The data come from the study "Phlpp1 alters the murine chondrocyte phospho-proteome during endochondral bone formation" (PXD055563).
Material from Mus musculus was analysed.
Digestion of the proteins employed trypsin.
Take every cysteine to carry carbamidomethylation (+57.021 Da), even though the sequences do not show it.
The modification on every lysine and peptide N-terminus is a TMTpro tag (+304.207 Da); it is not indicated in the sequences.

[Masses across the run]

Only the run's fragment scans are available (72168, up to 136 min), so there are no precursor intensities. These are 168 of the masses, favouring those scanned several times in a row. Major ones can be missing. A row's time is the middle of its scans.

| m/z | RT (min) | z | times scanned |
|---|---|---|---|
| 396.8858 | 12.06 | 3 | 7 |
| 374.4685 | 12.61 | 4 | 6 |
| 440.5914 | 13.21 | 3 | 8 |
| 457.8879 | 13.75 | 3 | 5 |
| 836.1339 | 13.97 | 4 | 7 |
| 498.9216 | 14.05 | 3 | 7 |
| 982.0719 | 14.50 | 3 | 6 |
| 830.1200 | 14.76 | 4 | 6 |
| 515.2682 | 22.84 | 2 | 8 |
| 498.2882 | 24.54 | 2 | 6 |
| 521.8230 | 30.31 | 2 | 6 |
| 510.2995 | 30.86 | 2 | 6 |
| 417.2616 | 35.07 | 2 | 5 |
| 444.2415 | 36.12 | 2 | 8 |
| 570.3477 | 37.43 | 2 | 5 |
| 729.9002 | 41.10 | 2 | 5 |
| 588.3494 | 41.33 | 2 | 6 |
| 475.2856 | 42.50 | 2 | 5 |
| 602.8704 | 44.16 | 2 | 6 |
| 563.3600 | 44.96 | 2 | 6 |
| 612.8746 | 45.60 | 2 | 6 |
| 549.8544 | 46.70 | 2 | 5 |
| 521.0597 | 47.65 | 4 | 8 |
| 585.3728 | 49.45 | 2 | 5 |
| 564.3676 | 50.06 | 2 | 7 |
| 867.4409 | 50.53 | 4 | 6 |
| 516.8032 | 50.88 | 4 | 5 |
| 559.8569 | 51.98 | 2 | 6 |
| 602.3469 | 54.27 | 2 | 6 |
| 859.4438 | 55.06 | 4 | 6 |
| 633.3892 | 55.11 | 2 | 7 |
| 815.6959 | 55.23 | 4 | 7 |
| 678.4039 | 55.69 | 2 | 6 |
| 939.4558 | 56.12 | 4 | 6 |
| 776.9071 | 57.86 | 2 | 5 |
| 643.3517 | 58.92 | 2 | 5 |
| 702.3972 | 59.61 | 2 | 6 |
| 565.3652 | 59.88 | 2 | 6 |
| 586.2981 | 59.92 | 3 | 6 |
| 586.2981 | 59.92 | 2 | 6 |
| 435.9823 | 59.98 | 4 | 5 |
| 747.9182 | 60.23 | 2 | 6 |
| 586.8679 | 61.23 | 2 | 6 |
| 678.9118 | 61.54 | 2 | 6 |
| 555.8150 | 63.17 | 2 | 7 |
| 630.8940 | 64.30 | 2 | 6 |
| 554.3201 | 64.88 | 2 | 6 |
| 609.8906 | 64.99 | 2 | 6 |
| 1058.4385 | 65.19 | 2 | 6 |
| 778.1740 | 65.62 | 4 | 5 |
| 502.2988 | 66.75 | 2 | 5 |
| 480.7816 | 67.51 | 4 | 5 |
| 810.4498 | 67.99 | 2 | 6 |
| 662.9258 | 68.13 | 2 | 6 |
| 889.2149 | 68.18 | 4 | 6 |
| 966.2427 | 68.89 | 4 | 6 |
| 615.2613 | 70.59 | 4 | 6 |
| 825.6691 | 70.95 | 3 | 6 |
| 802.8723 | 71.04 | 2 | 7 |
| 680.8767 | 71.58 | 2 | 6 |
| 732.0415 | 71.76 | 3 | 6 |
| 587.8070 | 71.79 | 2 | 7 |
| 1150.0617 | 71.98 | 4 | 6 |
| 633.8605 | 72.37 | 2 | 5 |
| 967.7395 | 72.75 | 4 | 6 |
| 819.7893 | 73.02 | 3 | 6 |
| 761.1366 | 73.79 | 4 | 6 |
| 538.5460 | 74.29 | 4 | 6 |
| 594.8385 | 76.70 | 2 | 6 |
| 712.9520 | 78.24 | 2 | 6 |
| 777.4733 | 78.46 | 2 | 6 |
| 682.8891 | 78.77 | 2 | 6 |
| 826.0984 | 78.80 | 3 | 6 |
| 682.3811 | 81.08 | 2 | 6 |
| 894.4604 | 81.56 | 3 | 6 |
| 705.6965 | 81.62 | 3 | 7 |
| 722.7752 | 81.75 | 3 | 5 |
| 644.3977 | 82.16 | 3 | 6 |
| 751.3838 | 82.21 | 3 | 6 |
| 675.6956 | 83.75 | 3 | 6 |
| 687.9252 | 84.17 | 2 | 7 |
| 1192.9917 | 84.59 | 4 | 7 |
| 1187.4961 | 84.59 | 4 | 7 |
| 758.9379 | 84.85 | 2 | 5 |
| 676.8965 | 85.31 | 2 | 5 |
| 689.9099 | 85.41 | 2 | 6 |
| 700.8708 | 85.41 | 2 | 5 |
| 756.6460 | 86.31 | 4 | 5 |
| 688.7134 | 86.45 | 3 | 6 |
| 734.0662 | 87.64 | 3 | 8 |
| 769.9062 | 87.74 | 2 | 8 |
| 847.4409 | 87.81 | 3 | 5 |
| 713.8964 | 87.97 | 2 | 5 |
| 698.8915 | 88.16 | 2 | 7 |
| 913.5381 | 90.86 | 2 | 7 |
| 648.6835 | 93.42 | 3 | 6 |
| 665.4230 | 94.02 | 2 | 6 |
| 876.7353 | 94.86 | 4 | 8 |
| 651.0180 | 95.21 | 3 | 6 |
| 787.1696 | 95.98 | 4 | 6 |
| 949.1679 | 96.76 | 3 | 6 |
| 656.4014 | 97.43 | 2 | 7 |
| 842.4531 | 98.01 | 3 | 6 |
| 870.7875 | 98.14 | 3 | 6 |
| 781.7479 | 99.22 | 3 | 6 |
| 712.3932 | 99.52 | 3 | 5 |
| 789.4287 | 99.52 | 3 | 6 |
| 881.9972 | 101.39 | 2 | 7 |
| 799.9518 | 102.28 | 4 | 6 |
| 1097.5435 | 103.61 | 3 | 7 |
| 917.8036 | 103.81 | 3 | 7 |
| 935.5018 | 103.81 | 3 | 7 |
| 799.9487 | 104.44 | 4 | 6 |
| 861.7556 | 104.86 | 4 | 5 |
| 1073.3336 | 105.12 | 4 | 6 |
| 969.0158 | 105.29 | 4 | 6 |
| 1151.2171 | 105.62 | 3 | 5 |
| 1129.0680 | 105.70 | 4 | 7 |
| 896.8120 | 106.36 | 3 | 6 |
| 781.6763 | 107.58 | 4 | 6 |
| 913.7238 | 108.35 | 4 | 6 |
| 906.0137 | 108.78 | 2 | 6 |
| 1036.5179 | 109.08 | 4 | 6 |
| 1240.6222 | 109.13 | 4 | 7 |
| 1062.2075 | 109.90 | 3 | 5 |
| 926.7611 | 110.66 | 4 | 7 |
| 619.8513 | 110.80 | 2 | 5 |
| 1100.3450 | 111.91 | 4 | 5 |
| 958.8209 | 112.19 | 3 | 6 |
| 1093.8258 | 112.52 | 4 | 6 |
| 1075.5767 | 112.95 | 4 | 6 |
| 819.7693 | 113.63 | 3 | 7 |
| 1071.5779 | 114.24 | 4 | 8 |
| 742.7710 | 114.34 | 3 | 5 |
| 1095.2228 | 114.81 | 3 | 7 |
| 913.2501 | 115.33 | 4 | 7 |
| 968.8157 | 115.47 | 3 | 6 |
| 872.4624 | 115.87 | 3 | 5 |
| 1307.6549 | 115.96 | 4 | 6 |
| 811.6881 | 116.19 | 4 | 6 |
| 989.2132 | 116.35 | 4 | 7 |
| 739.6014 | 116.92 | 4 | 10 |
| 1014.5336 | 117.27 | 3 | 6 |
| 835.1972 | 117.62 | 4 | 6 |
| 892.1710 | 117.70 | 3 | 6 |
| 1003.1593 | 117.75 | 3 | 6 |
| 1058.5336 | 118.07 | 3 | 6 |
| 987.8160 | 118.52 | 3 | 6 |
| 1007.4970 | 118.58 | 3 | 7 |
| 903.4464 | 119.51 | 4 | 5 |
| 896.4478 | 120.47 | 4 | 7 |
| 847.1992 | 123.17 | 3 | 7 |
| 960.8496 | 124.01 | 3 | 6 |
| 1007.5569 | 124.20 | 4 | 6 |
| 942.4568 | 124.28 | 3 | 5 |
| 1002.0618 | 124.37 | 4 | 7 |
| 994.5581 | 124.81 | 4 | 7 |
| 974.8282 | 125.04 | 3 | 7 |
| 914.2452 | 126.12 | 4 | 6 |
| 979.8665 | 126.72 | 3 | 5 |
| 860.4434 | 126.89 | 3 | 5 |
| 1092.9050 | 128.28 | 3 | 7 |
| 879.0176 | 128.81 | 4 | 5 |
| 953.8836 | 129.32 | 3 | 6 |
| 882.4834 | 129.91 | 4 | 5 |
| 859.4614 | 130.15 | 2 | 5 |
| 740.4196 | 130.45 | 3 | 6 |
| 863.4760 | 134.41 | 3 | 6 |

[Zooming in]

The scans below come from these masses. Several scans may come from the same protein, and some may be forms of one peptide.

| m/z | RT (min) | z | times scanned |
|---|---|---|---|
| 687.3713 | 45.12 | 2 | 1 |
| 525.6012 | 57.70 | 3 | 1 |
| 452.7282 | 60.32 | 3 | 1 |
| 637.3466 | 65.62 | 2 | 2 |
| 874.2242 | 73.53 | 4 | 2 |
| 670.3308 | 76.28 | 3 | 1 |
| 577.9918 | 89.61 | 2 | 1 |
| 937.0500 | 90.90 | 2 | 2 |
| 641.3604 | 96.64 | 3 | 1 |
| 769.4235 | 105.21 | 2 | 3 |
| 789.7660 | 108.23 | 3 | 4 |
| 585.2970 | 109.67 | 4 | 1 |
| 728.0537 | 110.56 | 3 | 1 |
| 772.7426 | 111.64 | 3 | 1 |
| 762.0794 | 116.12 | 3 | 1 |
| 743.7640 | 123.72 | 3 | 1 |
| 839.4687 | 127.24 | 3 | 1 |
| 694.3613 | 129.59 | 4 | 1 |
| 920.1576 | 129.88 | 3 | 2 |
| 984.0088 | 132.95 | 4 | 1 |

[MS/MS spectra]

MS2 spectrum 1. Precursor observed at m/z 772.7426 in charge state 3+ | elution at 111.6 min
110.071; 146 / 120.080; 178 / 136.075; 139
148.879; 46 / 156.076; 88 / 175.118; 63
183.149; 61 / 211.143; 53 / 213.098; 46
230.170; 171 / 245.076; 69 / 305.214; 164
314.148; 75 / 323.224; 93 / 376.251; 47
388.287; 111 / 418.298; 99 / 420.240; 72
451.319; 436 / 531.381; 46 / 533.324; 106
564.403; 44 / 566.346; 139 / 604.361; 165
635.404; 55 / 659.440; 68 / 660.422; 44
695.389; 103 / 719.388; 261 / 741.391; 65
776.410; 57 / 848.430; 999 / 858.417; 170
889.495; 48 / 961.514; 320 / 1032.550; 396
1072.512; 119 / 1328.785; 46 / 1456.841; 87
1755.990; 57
Peak labels:
  451.32 y1
  566.35 y2
  695.39 y3
  858.42 y4
  1072.51 y6
  420.24 b1
  533.32 b2
  604.36 b3
  719.39 b4
  848.43 b5
  961.51 b6
  1032.55 b7
  245.08 int DE
  305.21 intact tag
Leading candidate: DLADELALVDVM(+31.99)EDK
Confidence: 90%
Protein: L-lactate dehydrogenase A chain (Ldha, P06151)

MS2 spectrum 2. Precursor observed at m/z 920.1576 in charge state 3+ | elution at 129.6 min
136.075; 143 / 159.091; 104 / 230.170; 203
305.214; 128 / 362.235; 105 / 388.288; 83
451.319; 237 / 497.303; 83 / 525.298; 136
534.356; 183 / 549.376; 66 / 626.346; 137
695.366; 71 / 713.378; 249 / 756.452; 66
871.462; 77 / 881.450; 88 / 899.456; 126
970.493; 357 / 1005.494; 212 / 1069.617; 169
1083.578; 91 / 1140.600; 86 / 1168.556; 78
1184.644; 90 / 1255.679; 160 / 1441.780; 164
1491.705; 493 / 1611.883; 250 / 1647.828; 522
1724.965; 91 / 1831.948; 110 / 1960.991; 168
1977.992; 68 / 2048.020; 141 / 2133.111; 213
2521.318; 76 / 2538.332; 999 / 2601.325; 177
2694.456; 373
Peak labels:
  451.32 y1
  2133.11 y17
  362.24 b1
  525.30 b2
  626.35 b3
  713.38 b4
  899.46 b5
  970.49 b6
  1083.58 b7
  1140.60 b8
  1647.83 b13
  1831.95 b15
  1960.99 b16
  2048.02 b17
  534.36 y2-CH4SO
  1184.64 y8-CH4SO
  1255.68 y9-CH4SO
  1441.78 y11-CH4SO
  1611.88 y13-CH4SO
  1724.97 y14-CH4SO
  695.37 b4-H2O
  881.45 b5-H2O
  497.30 a2
  871.46 a5
  136.08 imm. Y
  159.09 imm. W
  305.21 intact tag
Leading candidate: GYTSWAIGLSVADLAESIM(+15.99)K + a sodium ion in place of a proton (+21.982 Da) (site open)
Confidence: 90%
Protein: L-lactate dehydrogenase A chain (Ldha, P06151)

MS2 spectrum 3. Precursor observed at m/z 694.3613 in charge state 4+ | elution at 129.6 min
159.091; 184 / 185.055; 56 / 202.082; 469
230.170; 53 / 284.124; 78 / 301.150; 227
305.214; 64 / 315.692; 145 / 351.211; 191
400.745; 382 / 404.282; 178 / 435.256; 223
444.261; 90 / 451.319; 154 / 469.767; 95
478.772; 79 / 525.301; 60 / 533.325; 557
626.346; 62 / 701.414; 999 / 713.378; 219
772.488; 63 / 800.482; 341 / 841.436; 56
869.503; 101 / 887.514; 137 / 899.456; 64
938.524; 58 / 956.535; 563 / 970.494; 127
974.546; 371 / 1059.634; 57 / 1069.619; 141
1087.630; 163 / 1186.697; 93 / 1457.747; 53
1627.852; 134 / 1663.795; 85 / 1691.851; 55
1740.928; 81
Peak labels:
  451.32 y1
  1691.85 y13
  525.30 b2
  626.35 b3
  713.38 b4
  899.46 b5
  970.49 b6
  1457.75 y11-CH4SO
  1627.85 y13-CH4SO
  1740.93 y14-CH4SO
  159.09 imm. W
  305.21 intact tag
Leading candidate: GYTSWAIGLSVADLAESIM(+15.99)K and a calcium ion in place of two protons (+37.947 Da), position not fixed by the fragments
Confidence: 40%
Could also be: something unlisted [60%]
Protein: L-lactate dehydrogenase A chain (Ldha, P06151), if the peptide is right

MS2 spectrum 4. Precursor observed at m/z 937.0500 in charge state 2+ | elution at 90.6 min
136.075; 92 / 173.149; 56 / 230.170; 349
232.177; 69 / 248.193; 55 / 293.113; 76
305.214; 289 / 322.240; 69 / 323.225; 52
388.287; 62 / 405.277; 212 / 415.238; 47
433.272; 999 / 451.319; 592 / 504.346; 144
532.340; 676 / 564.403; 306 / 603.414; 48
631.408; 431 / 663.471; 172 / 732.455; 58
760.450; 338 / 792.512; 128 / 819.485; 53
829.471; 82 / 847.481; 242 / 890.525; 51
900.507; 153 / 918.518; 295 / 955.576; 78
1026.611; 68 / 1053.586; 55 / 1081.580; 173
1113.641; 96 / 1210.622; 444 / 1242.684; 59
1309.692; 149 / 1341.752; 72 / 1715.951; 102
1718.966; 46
Peak labels: nothing assigned
Leading candidate: not identified

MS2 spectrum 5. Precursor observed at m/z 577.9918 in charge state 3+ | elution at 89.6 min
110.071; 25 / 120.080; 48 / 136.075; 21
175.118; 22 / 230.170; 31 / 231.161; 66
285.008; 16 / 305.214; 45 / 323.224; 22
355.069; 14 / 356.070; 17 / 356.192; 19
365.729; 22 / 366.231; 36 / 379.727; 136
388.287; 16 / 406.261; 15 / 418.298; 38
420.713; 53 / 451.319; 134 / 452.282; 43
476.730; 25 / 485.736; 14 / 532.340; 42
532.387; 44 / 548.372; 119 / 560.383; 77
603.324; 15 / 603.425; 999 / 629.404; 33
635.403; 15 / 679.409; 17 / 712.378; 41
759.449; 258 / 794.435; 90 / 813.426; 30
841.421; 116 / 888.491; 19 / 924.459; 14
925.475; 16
Peak labels:
  451.32 y1
  548.37 y2
  635.40 y3
  418.30 b1
  532.34 b2
  679.41 b3
  794.44 b4
  925.48 b5
  120.08 imm. F
  305.21 intact tag
Leading candidate: LNFDMTASPK
Confidence: 99%
Protein: Protein kinase C binding protein 1 (Zmynd8, Q80Y82)

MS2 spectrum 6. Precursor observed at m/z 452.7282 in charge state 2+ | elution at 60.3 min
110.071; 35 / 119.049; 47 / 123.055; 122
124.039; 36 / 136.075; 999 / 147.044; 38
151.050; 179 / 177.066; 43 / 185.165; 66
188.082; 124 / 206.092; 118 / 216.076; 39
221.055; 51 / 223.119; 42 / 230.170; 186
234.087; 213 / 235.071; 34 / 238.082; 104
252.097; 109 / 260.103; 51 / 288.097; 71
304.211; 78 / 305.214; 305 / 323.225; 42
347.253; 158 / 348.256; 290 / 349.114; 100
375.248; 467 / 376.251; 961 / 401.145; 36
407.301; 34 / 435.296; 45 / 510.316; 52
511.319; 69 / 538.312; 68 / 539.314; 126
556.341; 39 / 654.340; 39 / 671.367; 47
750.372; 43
Peak labels: nothing assigned
Leading candidate: none found

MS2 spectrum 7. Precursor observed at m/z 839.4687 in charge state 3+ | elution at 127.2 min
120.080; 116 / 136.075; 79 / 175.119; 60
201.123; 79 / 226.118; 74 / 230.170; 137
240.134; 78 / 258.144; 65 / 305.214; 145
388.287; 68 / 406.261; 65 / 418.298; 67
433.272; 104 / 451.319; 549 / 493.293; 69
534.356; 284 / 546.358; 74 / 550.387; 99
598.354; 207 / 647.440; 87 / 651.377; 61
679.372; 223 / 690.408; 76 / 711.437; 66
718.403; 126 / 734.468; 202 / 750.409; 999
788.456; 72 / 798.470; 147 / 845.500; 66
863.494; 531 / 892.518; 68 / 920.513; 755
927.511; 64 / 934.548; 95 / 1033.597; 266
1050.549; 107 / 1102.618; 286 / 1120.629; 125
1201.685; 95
Peak labels:
  451.32 y1
  598.35 y2
  711.44 y3
  798.47 y4
  927.51 y5
  406.26 b1
  493.29 b2
  679.37 b3
  750.41 b4
  863.49 b5
  920.51 b6
  1033.60 b7
  1120.63 b8
  534.36 y2-CH4SO
  647.44 y3-CH4SO
  734.47 y4-CH4SO
  934.55 y6-CH4SO
  1102.62 b8-H2O
  1201.69 b9-H2O
  651.38 a3
  892.52 a6
  201.12 int LS
  240.13 int GLS-H2O
  258.14 int GLS
  305.21 intact tag
Leading candidate: TSWAIGLSVADLAESIM(+15.99)K
Confidence: 99%
Protein: L-lactate dehydrogenase A chain (Ldha, P06151)

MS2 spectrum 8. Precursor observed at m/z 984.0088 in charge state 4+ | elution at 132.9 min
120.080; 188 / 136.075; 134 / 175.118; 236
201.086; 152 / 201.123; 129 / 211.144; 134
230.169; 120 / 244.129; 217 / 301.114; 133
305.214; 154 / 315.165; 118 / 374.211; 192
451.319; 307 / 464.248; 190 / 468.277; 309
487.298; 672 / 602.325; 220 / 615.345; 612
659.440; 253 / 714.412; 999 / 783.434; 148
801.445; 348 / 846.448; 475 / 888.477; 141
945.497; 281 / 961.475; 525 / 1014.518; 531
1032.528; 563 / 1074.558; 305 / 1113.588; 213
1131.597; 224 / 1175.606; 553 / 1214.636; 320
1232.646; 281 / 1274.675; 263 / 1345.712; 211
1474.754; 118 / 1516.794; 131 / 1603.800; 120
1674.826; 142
Peak labels:
  175.12 y1
  374.21 y4
  487.30 y5
  602.33 y6
  846.45 y8
  961.48 y9
  1074.56 y10
  1175.61 y11
  1274.68 y12
  1345.71 y13
  1474.75 y14
  1603.80 y15
  1674.83 y16
  468.28 b1
  615.35 b2
  714.41 b3
  801.45 b4
  888.48 b5
  945.50 b6
  1032.53 b7
  1131.60 b8
  1232.65 b9
  1516.79 b12
  783.43 b4-H2O
  1014.52 b7-H2O
  1113.59 b8-H2O
  1214.64 b9-H2O
  201.09 int AE
  201.12 int VT
  244.13 int GSV
  301.11 int NAD
  315.17 int TVN
  120.08 imm. F
  136.08 imm. Y
  305.21 intact tag
Leading candidate: YFVSSGSVTVNADSSVQLLAEEAVTLDMLDLGAAR
Confidence: 99%
Protein: ATP synthase F(1) complex subunit delta, mitochondrial (Atp5f1d, Q9D3D9)

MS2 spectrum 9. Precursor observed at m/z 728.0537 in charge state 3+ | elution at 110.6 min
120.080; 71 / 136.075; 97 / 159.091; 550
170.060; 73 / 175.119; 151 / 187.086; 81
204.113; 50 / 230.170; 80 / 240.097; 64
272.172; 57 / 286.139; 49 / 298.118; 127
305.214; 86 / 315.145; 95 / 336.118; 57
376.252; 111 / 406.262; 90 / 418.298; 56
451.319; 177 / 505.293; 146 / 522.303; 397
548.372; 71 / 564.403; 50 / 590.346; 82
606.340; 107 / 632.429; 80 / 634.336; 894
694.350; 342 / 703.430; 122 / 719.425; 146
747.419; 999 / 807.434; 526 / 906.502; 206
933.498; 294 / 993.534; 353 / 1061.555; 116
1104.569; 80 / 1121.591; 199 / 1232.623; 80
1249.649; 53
Peak labels:
  175.12 y1
  522.30 y4
  694.35 y6
  807.43 y7
  906.50 y8
  993.53 y9
  1121.59 y10
  1249.65 y11
  376.25 b1
  505.29 b2
  634.34 b3
  747.42 b4
  933.50 b5
  1061.56 b6
  1104.57 y10-NH3
  1232.62 y11-NH3
  606.34 a3
  719.43 a4
  286.14 int IGD
  315.15 int WQ
  336.12 int GDY
  136.08 imm. Y
  159.09 imm. W
  305.21 intact tag
Leading candidate: AEEIWQQSVIGDYLAR
Confidence: 99%
Protein: Nucleolar transcription factor 1 (Ubtf, P25976)

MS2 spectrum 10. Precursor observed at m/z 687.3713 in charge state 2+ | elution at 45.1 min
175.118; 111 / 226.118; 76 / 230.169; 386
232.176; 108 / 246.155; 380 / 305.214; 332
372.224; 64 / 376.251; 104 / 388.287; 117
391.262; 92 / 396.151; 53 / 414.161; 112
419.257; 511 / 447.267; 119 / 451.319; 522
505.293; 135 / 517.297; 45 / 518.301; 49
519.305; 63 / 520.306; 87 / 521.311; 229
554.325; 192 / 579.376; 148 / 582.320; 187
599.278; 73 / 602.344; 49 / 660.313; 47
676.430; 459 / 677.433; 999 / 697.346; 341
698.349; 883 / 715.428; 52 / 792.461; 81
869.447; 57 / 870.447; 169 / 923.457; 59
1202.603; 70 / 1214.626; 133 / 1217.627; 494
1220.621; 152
Peak labels:
  175.12 y1
  246.16 y2
  869.45 y9
  376.25 b1
  505.29 b2
  602.34 b3
  715.43 b4
  305.21 intact tag
Leading candidate: AEPLPGGSDAR
Confidence: 90%
Protein: RIKEN cDNA 1110065P20 gene (1110065P20Rik, V9GXF1)

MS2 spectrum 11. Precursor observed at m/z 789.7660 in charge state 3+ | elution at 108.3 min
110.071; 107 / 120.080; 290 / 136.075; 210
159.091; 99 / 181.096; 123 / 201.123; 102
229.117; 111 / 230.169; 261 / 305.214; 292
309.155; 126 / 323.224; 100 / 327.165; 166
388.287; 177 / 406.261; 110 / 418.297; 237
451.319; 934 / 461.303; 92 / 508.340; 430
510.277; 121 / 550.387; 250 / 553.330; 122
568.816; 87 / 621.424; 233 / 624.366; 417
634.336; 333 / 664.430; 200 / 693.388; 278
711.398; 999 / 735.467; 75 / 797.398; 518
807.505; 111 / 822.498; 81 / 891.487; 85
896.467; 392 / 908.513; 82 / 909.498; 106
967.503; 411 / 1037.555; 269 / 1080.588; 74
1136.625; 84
Peak labels:
  451.32 y1
  550.39 y2
  664.43 y3
  735.47 y4
  822.50 y5
  406.26 b1
  553.33 b2
  624.37 b3
  711.40 b4
  909.50 b6
  1037.56 b7
  1136.63 b8
  693.39 b4-H2O
  891.49 b6-H2O
  309.16 int PTQ-H2O
  327.17 int PTQ
  120.08 imm. F
  305.21 intact tag
Leading candidate: TFASPTQVFFDSANVK
Confidence: 99%
Protein: ATP synthase F(1) complex subunit delta, mitochondrial (Atp5f1d, Q9D3D9)

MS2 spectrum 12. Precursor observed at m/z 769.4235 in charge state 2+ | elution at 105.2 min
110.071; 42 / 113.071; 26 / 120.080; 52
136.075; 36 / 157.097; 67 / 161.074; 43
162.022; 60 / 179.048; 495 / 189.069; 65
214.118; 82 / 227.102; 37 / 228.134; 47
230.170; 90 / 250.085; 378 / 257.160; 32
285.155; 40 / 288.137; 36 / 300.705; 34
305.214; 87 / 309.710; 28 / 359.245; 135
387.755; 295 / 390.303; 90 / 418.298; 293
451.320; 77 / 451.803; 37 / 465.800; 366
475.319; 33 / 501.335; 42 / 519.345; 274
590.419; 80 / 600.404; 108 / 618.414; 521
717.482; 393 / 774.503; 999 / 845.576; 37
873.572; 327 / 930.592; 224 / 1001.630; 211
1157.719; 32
Peak labels:
  179.05 y1
  250.09 y2
  418.30 b1
  519.35 b2
  618.41 b3
  717.48 b4
  774.50 b5
  873.57 b6
  930.59 b7
  1001.63 b8
  1157.72 b10
  501.34 b2-H2O
  600.40 b3-H2O
  390.30 a1
  590.42 a3
  845.58 a6
  157.10 int VG
  161.07 int GM-CO
  189.07 int GM
  214.12 int GVG
  228.13 int VGA
  285.16 int GVGA
  288.14 int VGM
  305.21 intact tag
Leading candidate: ITVVGVGAVGMAC
Confidence: 99%
Protein: L-lactate dehydrogenase A chain (Ldha, P06151)

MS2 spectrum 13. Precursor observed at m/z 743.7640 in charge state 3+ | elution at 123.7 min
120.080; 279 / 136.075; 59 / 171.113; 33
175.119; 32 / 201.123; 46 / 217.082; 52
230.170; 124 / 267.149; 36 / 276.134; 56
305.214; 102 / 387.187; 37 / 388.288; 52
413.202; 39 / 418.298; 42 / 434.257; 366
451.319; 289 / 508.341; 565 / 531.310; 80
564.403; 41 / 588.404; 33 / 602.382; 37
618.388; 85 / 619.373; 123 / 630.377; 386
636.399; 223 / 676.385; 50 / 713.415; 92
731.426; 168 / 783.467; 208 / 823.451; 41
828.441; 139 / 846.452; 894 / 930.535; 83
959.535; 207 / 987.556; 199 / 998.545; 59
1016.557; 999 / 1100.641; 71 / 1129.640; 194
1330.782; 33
Peak labels:
  451.32 y1
  508.34 y2
  636.40 y3
  783.47 y4
  930.54 y5
  987.56 y6
  1100.64 y7
  434.26 b1
  531.31 b2
  630.38 b3
  731.43 b4
  846.45 b5
  959.54 b6
  1016.56 b7
  1129.64 b8
  618.39 y3-H2O
  619.37 y3-NH3
  713.42 b4-H2O
  828.44 b5-H2O
  998.55 b7-H2O
  602.38 a3
  171.11 int IG
  201.12 int VT
  217.08 int TD
  276.13 int FQ
  387.19 int TDIG
  413.20 int PVTD
  120.08 imm. F
  305.21 intact tag
Leading candidate: EPVTDIGLLGFFQGK
Confidence: 99%
Protein: Isochorismatase domain-containing protein 2B (Isoc2b, Q9DCC7)

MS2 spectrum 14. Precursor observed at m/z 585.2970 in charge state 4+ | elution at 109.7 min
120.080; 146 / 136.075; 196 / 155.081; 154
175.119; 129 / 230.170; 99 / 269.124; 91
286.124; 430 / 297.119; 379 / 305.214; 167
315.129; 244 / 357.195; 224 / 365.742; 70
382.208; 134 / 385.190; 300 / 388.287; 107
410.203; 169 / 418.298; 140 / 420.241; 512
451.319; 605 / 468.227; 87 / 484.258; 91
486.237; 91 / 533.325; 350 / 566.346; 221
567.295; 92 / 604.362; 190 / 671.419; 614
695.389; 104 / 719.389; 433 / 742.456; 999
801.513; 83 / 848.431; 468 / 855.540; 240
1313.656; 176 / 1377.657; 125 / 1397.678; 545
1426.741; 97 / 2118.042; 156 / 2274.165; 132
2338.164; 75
Against scan 1, the neutral mass is about 21.95 Da heavier. The peaks in common include scan 1's b1, b2, b3, b4, b5, y1, y2 and y3.
Peak labels:
  451.32 y1
  566.35 y2
  695.39 y3
  1377.66 y9
  420.24 b1
  533.33 b2
  604.36 b3
  719.39 b4
  848.43 b5
  1397.68 b10
  1313.66 y9-CH4SO
  1426.74 y10-CH4SO
  2338.16 precursor
  305.21 intact tag
Leading candidate: DLADELALVDVM(+15.99)EDK, carrying a calcium ion in place of two protons (+37.947 Da) at an undetermined site
Confidence: 90%
Protein: L-lactate dehydrogenase A chain (Ldha, P06151)

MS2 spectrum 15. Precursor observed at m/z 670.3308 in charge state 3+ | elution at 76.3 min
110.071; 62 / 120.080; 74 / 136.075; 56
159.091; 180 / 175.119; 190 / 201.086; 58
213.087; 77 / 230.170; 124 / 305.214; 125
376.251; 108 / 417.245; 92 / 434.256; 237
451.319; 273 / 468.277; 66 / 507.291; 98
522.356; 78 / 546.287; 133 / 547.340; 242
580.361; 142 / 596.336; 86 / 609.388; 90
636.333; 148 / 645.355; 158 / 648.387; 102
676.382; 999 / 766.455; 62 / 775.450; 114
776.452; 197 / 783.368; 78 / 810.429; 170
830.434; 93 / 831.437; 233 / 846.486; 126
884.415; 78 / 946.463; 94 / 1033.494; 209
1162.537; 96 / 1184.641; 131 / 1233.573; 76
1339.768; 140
Peak labels:
  451.32 y1
  580.36 y2
  376.25 b1
  507.29 b2
  636.33 b3
  783.37 b4
  884.42 b5
  159.09 imm. W
  305.21 intact tag
Leading candidate: AMEM(+15.99)TWNNMEK
Confidence: 99%
Protein: Nucleolar transcription factor 1 (Ubtf, P25976)
Likely co-fragmented peptide: ELEVAESDGQVELER, 3+, precursor 669.68. Ions: y1 175.12, y3 417.25, y4 546.29, b2 547.34, y5 645.36, b3 676.38, b4 775.45, y7 830.43, b5 846.49

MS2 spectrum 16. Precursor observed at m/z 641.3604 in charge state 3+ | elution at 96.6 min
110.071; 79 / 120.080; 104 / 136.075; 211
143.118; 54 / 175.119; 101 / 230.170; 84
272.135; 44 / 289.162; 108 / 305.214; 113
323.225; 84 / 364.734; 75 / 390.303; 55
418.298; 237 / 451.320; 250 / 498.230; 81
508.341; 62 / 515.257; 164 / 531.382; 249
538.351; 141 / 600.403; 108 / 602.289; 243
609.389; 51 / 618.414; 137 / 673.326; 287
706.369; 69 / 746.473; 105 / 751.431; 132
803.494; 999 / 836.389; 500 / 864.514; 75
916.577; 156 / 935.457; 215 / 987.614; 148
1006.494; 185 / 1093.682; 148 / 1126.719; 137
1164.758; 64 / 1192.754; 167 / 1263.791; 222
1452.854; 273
Peak labels:
  175.12 y1
  289.16 y2
  515.26 y4
  602.29 y5
  673.33 y6
  836.39 y7
  935.46 y8
  1006.49 y9
  418.30 b1
  531.38 b2
  618.41 b3
  746.47 b4
  803.49 b5
  916.58 b6
  987.61 b7
  272.14 y2-NH3
  498.23 y4-NH3
  600.40 b3-H2O
  390.30 a1
  136.08 imm. Y
  305.21 intact tag
Leading candidate: LLSQGLAVYASPENR
Confidence: 99%
Protein: Large ribosomal subunit protein bL9m (Mrpl9, Q99N94)

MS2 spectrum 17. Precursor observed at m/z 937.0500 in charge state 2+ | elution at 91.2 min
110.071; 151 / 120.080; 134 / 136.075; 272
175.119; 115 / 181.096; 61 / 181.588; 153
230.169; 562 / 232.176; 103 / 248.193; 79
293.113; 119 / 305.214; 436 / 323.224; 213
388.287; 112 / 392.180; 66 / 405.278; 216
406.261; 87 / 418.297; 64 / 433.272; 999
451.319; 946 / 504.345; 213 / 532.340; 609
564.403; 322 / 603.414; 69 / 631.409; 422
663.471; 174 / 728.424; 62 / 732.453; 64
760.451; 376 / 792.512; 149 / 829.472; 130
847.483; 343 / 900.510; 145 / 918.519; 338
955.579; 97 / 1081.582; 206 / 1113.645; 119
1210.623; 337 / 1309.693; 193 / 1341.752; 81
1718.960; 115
Peak labels: nothing assigned
Leading candidate: none found

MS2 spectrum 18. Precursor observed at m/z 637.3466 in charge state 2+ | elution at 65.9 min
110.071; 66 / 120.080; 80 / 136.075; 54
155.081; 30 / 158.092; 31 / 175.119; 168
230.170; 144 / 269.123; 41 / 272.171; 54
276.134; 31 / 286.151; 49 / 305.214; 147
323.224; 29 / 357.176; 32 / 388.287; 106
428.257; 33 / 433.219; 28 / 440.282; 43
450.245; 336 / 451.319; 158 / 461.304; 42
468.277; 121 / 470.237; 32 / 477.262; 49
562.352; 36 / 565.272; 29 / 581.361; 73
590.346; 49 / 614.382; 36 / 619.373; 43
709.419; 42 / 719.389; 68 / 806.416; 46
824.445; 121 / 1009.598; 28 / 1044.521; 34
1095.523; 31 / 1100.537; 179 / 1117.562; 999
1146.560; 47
Peak labels:
  175.12 y1
  450.25 y3
  565.27 y4
  806.42 y6
  468.28 b1
  581.36 b2
  709.42 b3
  824.45 b4
  158.09 y1-NH3
  286.15 y2-NH3
  433.22 y3-NH3
  440.28 a1
  357.18 int IQD
  120.08 imm. F
  136.08 imm. Y
  305.21 intact tag
Leading candidate: YIQDFQR
Confidence: 95%
Protein: Nucleolar transcription factor 1 (Ubtf, P25976) (or a close relative)

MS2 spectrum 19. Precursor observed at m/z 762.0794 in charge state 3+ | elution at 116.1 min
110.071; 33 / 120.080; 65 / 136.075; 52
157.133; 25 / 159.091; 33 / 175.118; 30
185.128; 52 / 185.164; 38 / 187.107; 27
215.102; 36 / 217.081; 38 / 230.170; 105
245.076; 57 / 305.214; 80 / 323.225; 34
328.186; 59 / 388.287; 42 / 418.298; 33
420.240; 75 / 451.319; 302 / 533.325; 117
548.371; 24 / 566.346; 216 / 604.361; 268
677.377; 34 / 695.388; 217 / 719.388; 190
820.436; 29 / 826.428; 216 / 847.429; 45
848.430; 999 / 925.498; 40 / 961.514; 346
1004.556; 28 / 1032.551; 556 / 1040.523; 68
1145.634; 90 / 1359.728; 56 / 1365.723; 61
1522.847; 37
Compared with scan 1, the neutral mass is about 31.99 Da lighter. The peaks in common include scan 1's b3, b4, b5, b6, b7, y1, y2 and y3. Shifted by that mass: scan 1's y4 to 826.43, y6 to 1040.52.
Peak labels:
  451.32 y1
  566.35 y2
  695.39 y3
  826.43 y4
  925.50 y5
  1040.52 y6
  420.24 b1
  533.33 b2
  604.36 b3
  719.39 b4
  848.43 b5
  961.51 b6
  1032.55 b7
  1145.63 b8
  1359.73 b10
  677.38 y3-H2O
  820.44 a5
  1004.56 a7
  157.13 int LA-CO
  185.13 int LA
  187.11 int VD-CO
  215.10 int VD
  217.08 int DE-CO
  245.08 int DE
  328.19 int LVD
  305.21 intact tag
Leading candidate: DLADELALVDVMEDK
Confidence: 99%
Protein: L-lactate dehydrogenase A chain (Ldha, P06151)

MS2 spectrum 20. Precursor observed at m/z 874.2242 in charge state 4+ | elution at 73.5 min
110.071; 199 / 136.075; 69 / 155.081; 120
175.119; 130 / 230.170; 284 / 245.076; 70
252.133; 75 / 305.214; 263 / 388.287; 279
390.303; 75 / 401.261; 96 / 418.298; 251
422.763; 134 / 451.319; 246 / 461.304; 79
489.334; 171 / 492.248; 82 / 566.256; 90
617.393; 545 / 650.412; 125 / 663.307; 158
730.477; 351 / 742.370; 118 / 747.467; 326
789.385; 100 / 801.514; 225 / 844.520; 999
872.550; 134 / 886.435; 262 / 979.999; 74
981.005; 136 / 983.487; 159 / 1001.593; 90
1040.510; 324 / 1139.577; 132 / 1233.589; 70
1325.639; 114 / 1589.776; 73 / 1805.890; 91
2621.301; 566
Peak labels:
  451.32 y1
  650.41 y3
  747.47 y4
  844.52 y5
  422.76 y5^2
  418.30 b1
  489.33 b2
  617.39 b3
  730.48 b4
  801.51 b5
  872.55 b6
  1001.59 b7
  390.30 a1
  245.08 int ED
  110.07 imm. H
  136.08 imm. Y
  305.21 intact tag
Leading candidate: LAQIAAENEEDEHSVNYKPPAQK
Confidence: 99%
Protein: Rho GDP-dissociation inhibitor 1 (Arhgdia, Q99PT1)

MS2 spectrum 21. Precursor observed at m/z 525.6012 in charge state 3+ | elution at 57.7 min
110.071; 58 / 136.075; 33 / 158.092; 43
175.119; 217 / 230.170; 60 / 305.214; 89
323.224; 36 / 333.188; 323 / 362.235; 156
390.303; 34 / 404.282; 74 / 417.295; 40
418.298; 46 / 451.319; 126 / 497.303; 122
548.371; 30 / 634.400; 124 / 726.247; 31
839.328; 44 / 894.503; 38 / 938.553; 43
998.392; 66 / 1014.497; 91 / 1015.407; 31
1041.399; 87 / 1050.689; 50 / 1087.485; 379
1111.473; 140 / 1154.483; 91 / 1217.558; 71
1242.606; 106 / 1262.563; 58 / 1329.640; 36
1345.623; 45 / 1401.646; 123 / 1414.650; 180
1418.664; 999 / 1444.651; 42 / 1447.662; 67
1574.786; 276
Peak labels:
  175.12 y1
  333.19 y3
  404.28 b1
  1242.61 b9
  1329.64 b10
  158.09 y1-NH3
  1041.40 y10-NH3
  1154.48 y11-NH3
  1574.79 precursor
  305.21 intact tag
Leading candidate: VIGSGCNLDSAR and a sodium ion in place of a proton (+21.982 Da), position not fixed by the fragments
Confidence: 40%
Could also be: something unlisted [60%]
Protein: L-lactate dehydrogenase A chain (Ldha, P06151) (or a close relative), if the peptide is right

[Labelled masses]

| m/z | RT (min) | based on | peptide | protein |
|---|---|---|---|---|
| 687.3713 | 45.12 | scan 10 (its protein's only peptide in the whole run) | AEPLPGGSDAR | RIKEN cDNA 1110065P20 gene (V9GXF1) (rests on one peptide) |
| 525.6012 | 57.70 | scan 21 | VIGSGCNLDSAR with a sodium ion in place of a proton (+21.982 Da) (unlocalised) (only a guess) | Ldha (or a close relative), if the peptide is right |
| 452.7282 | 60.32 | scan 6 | unassigned | - |
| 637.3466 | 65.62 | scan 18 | YIQDFQR | Ubtf (or a close relative) |
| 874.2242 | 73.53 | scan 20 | LAQIAAENEEDEHSVNYKPPAQK | Arhgdia |
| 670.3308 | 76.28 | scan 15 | AMEM(+15.99)TWNNMEK | Ubtf |
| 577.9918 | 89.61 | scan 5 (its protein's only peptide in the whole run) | LNFDMTASPK | Zmynd8 (rests on one peptide) |
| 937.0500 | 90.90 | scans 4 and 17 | unassigned | - |
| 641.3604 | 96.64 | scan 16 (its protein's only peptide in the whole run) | LLSQGLAVYASPENR | Mrpl9 (rests on one peptide) |
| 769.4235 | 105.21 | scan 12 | ITVVGVGAVGMAC | Ldha |
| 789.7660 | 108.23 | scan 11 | TFASPTQVFFDSANVK | Atp5f1d |
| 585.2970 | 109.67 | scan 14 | DLADELALVDVM(+15.99)EDK with a calcium ion in place of two protons (+37.947 Da) (unlocalised) | Ldha |
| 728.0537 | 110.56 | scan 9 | AEEIWQQSVIGDYLAR | Ubtf |
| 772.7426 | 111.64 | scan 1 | DLADELALVDVM(+31.99)EDK | Ldha |
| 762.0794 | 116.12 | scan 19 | DLADELALVDVMEDK | Ldha |
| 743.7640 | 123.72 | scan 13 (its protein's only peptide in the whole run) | EPVTDIGLLGFFQGK | Isoc2b (rests on one peptide) |
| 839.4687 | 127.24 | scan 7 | TSWAIGLSVADLAESIM(+15.99)K | Ldha |
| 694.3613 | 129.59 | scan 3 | GYTSWAIGLSVADLAESIM(+15.99)K + a calcium ion in place of two protons (+37.947 Da) (site open) (only a guess) | Ldha, if the peptide is right |
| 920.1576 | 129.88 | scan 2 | GYTSWAIGLSVADLAESIM(+15.99)K, carrying a sodium ion in place of a proton (+21.982 Da) at an undetermined site | Ldha |
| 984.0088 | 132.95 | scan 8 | YFVSSGSVTVNADSSVQLLAEEAVTLDMLDLGAAR | Atp5f1d |

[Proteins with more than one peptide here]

- Scans 1, 2, 7, 12, 14 and 19: 4 peptides of L-lactate dehydrogenase A chain (Ldha, P06151). These scans cover residues 23-35, 43-57 and 246-265 of its 332 residues. Scans 3 and 21 may belong here too.
- Scans 8 and 11: 2 peptides of ATP synthase F(1) complex subunit delta, mitochondrial (Atp5f1d, Q9D3D9). These scans cover residues 41-56 and 97-131 of its 168 residues.
- Scans 9, 15 and 18: 3 peptides of Nucleolar transcription factor 1 (Ubtf, P25976). These scans cover residues 161-167, 488-503 and 514-524 of its 765 residues. 1 of the peptides could also come from a close relative.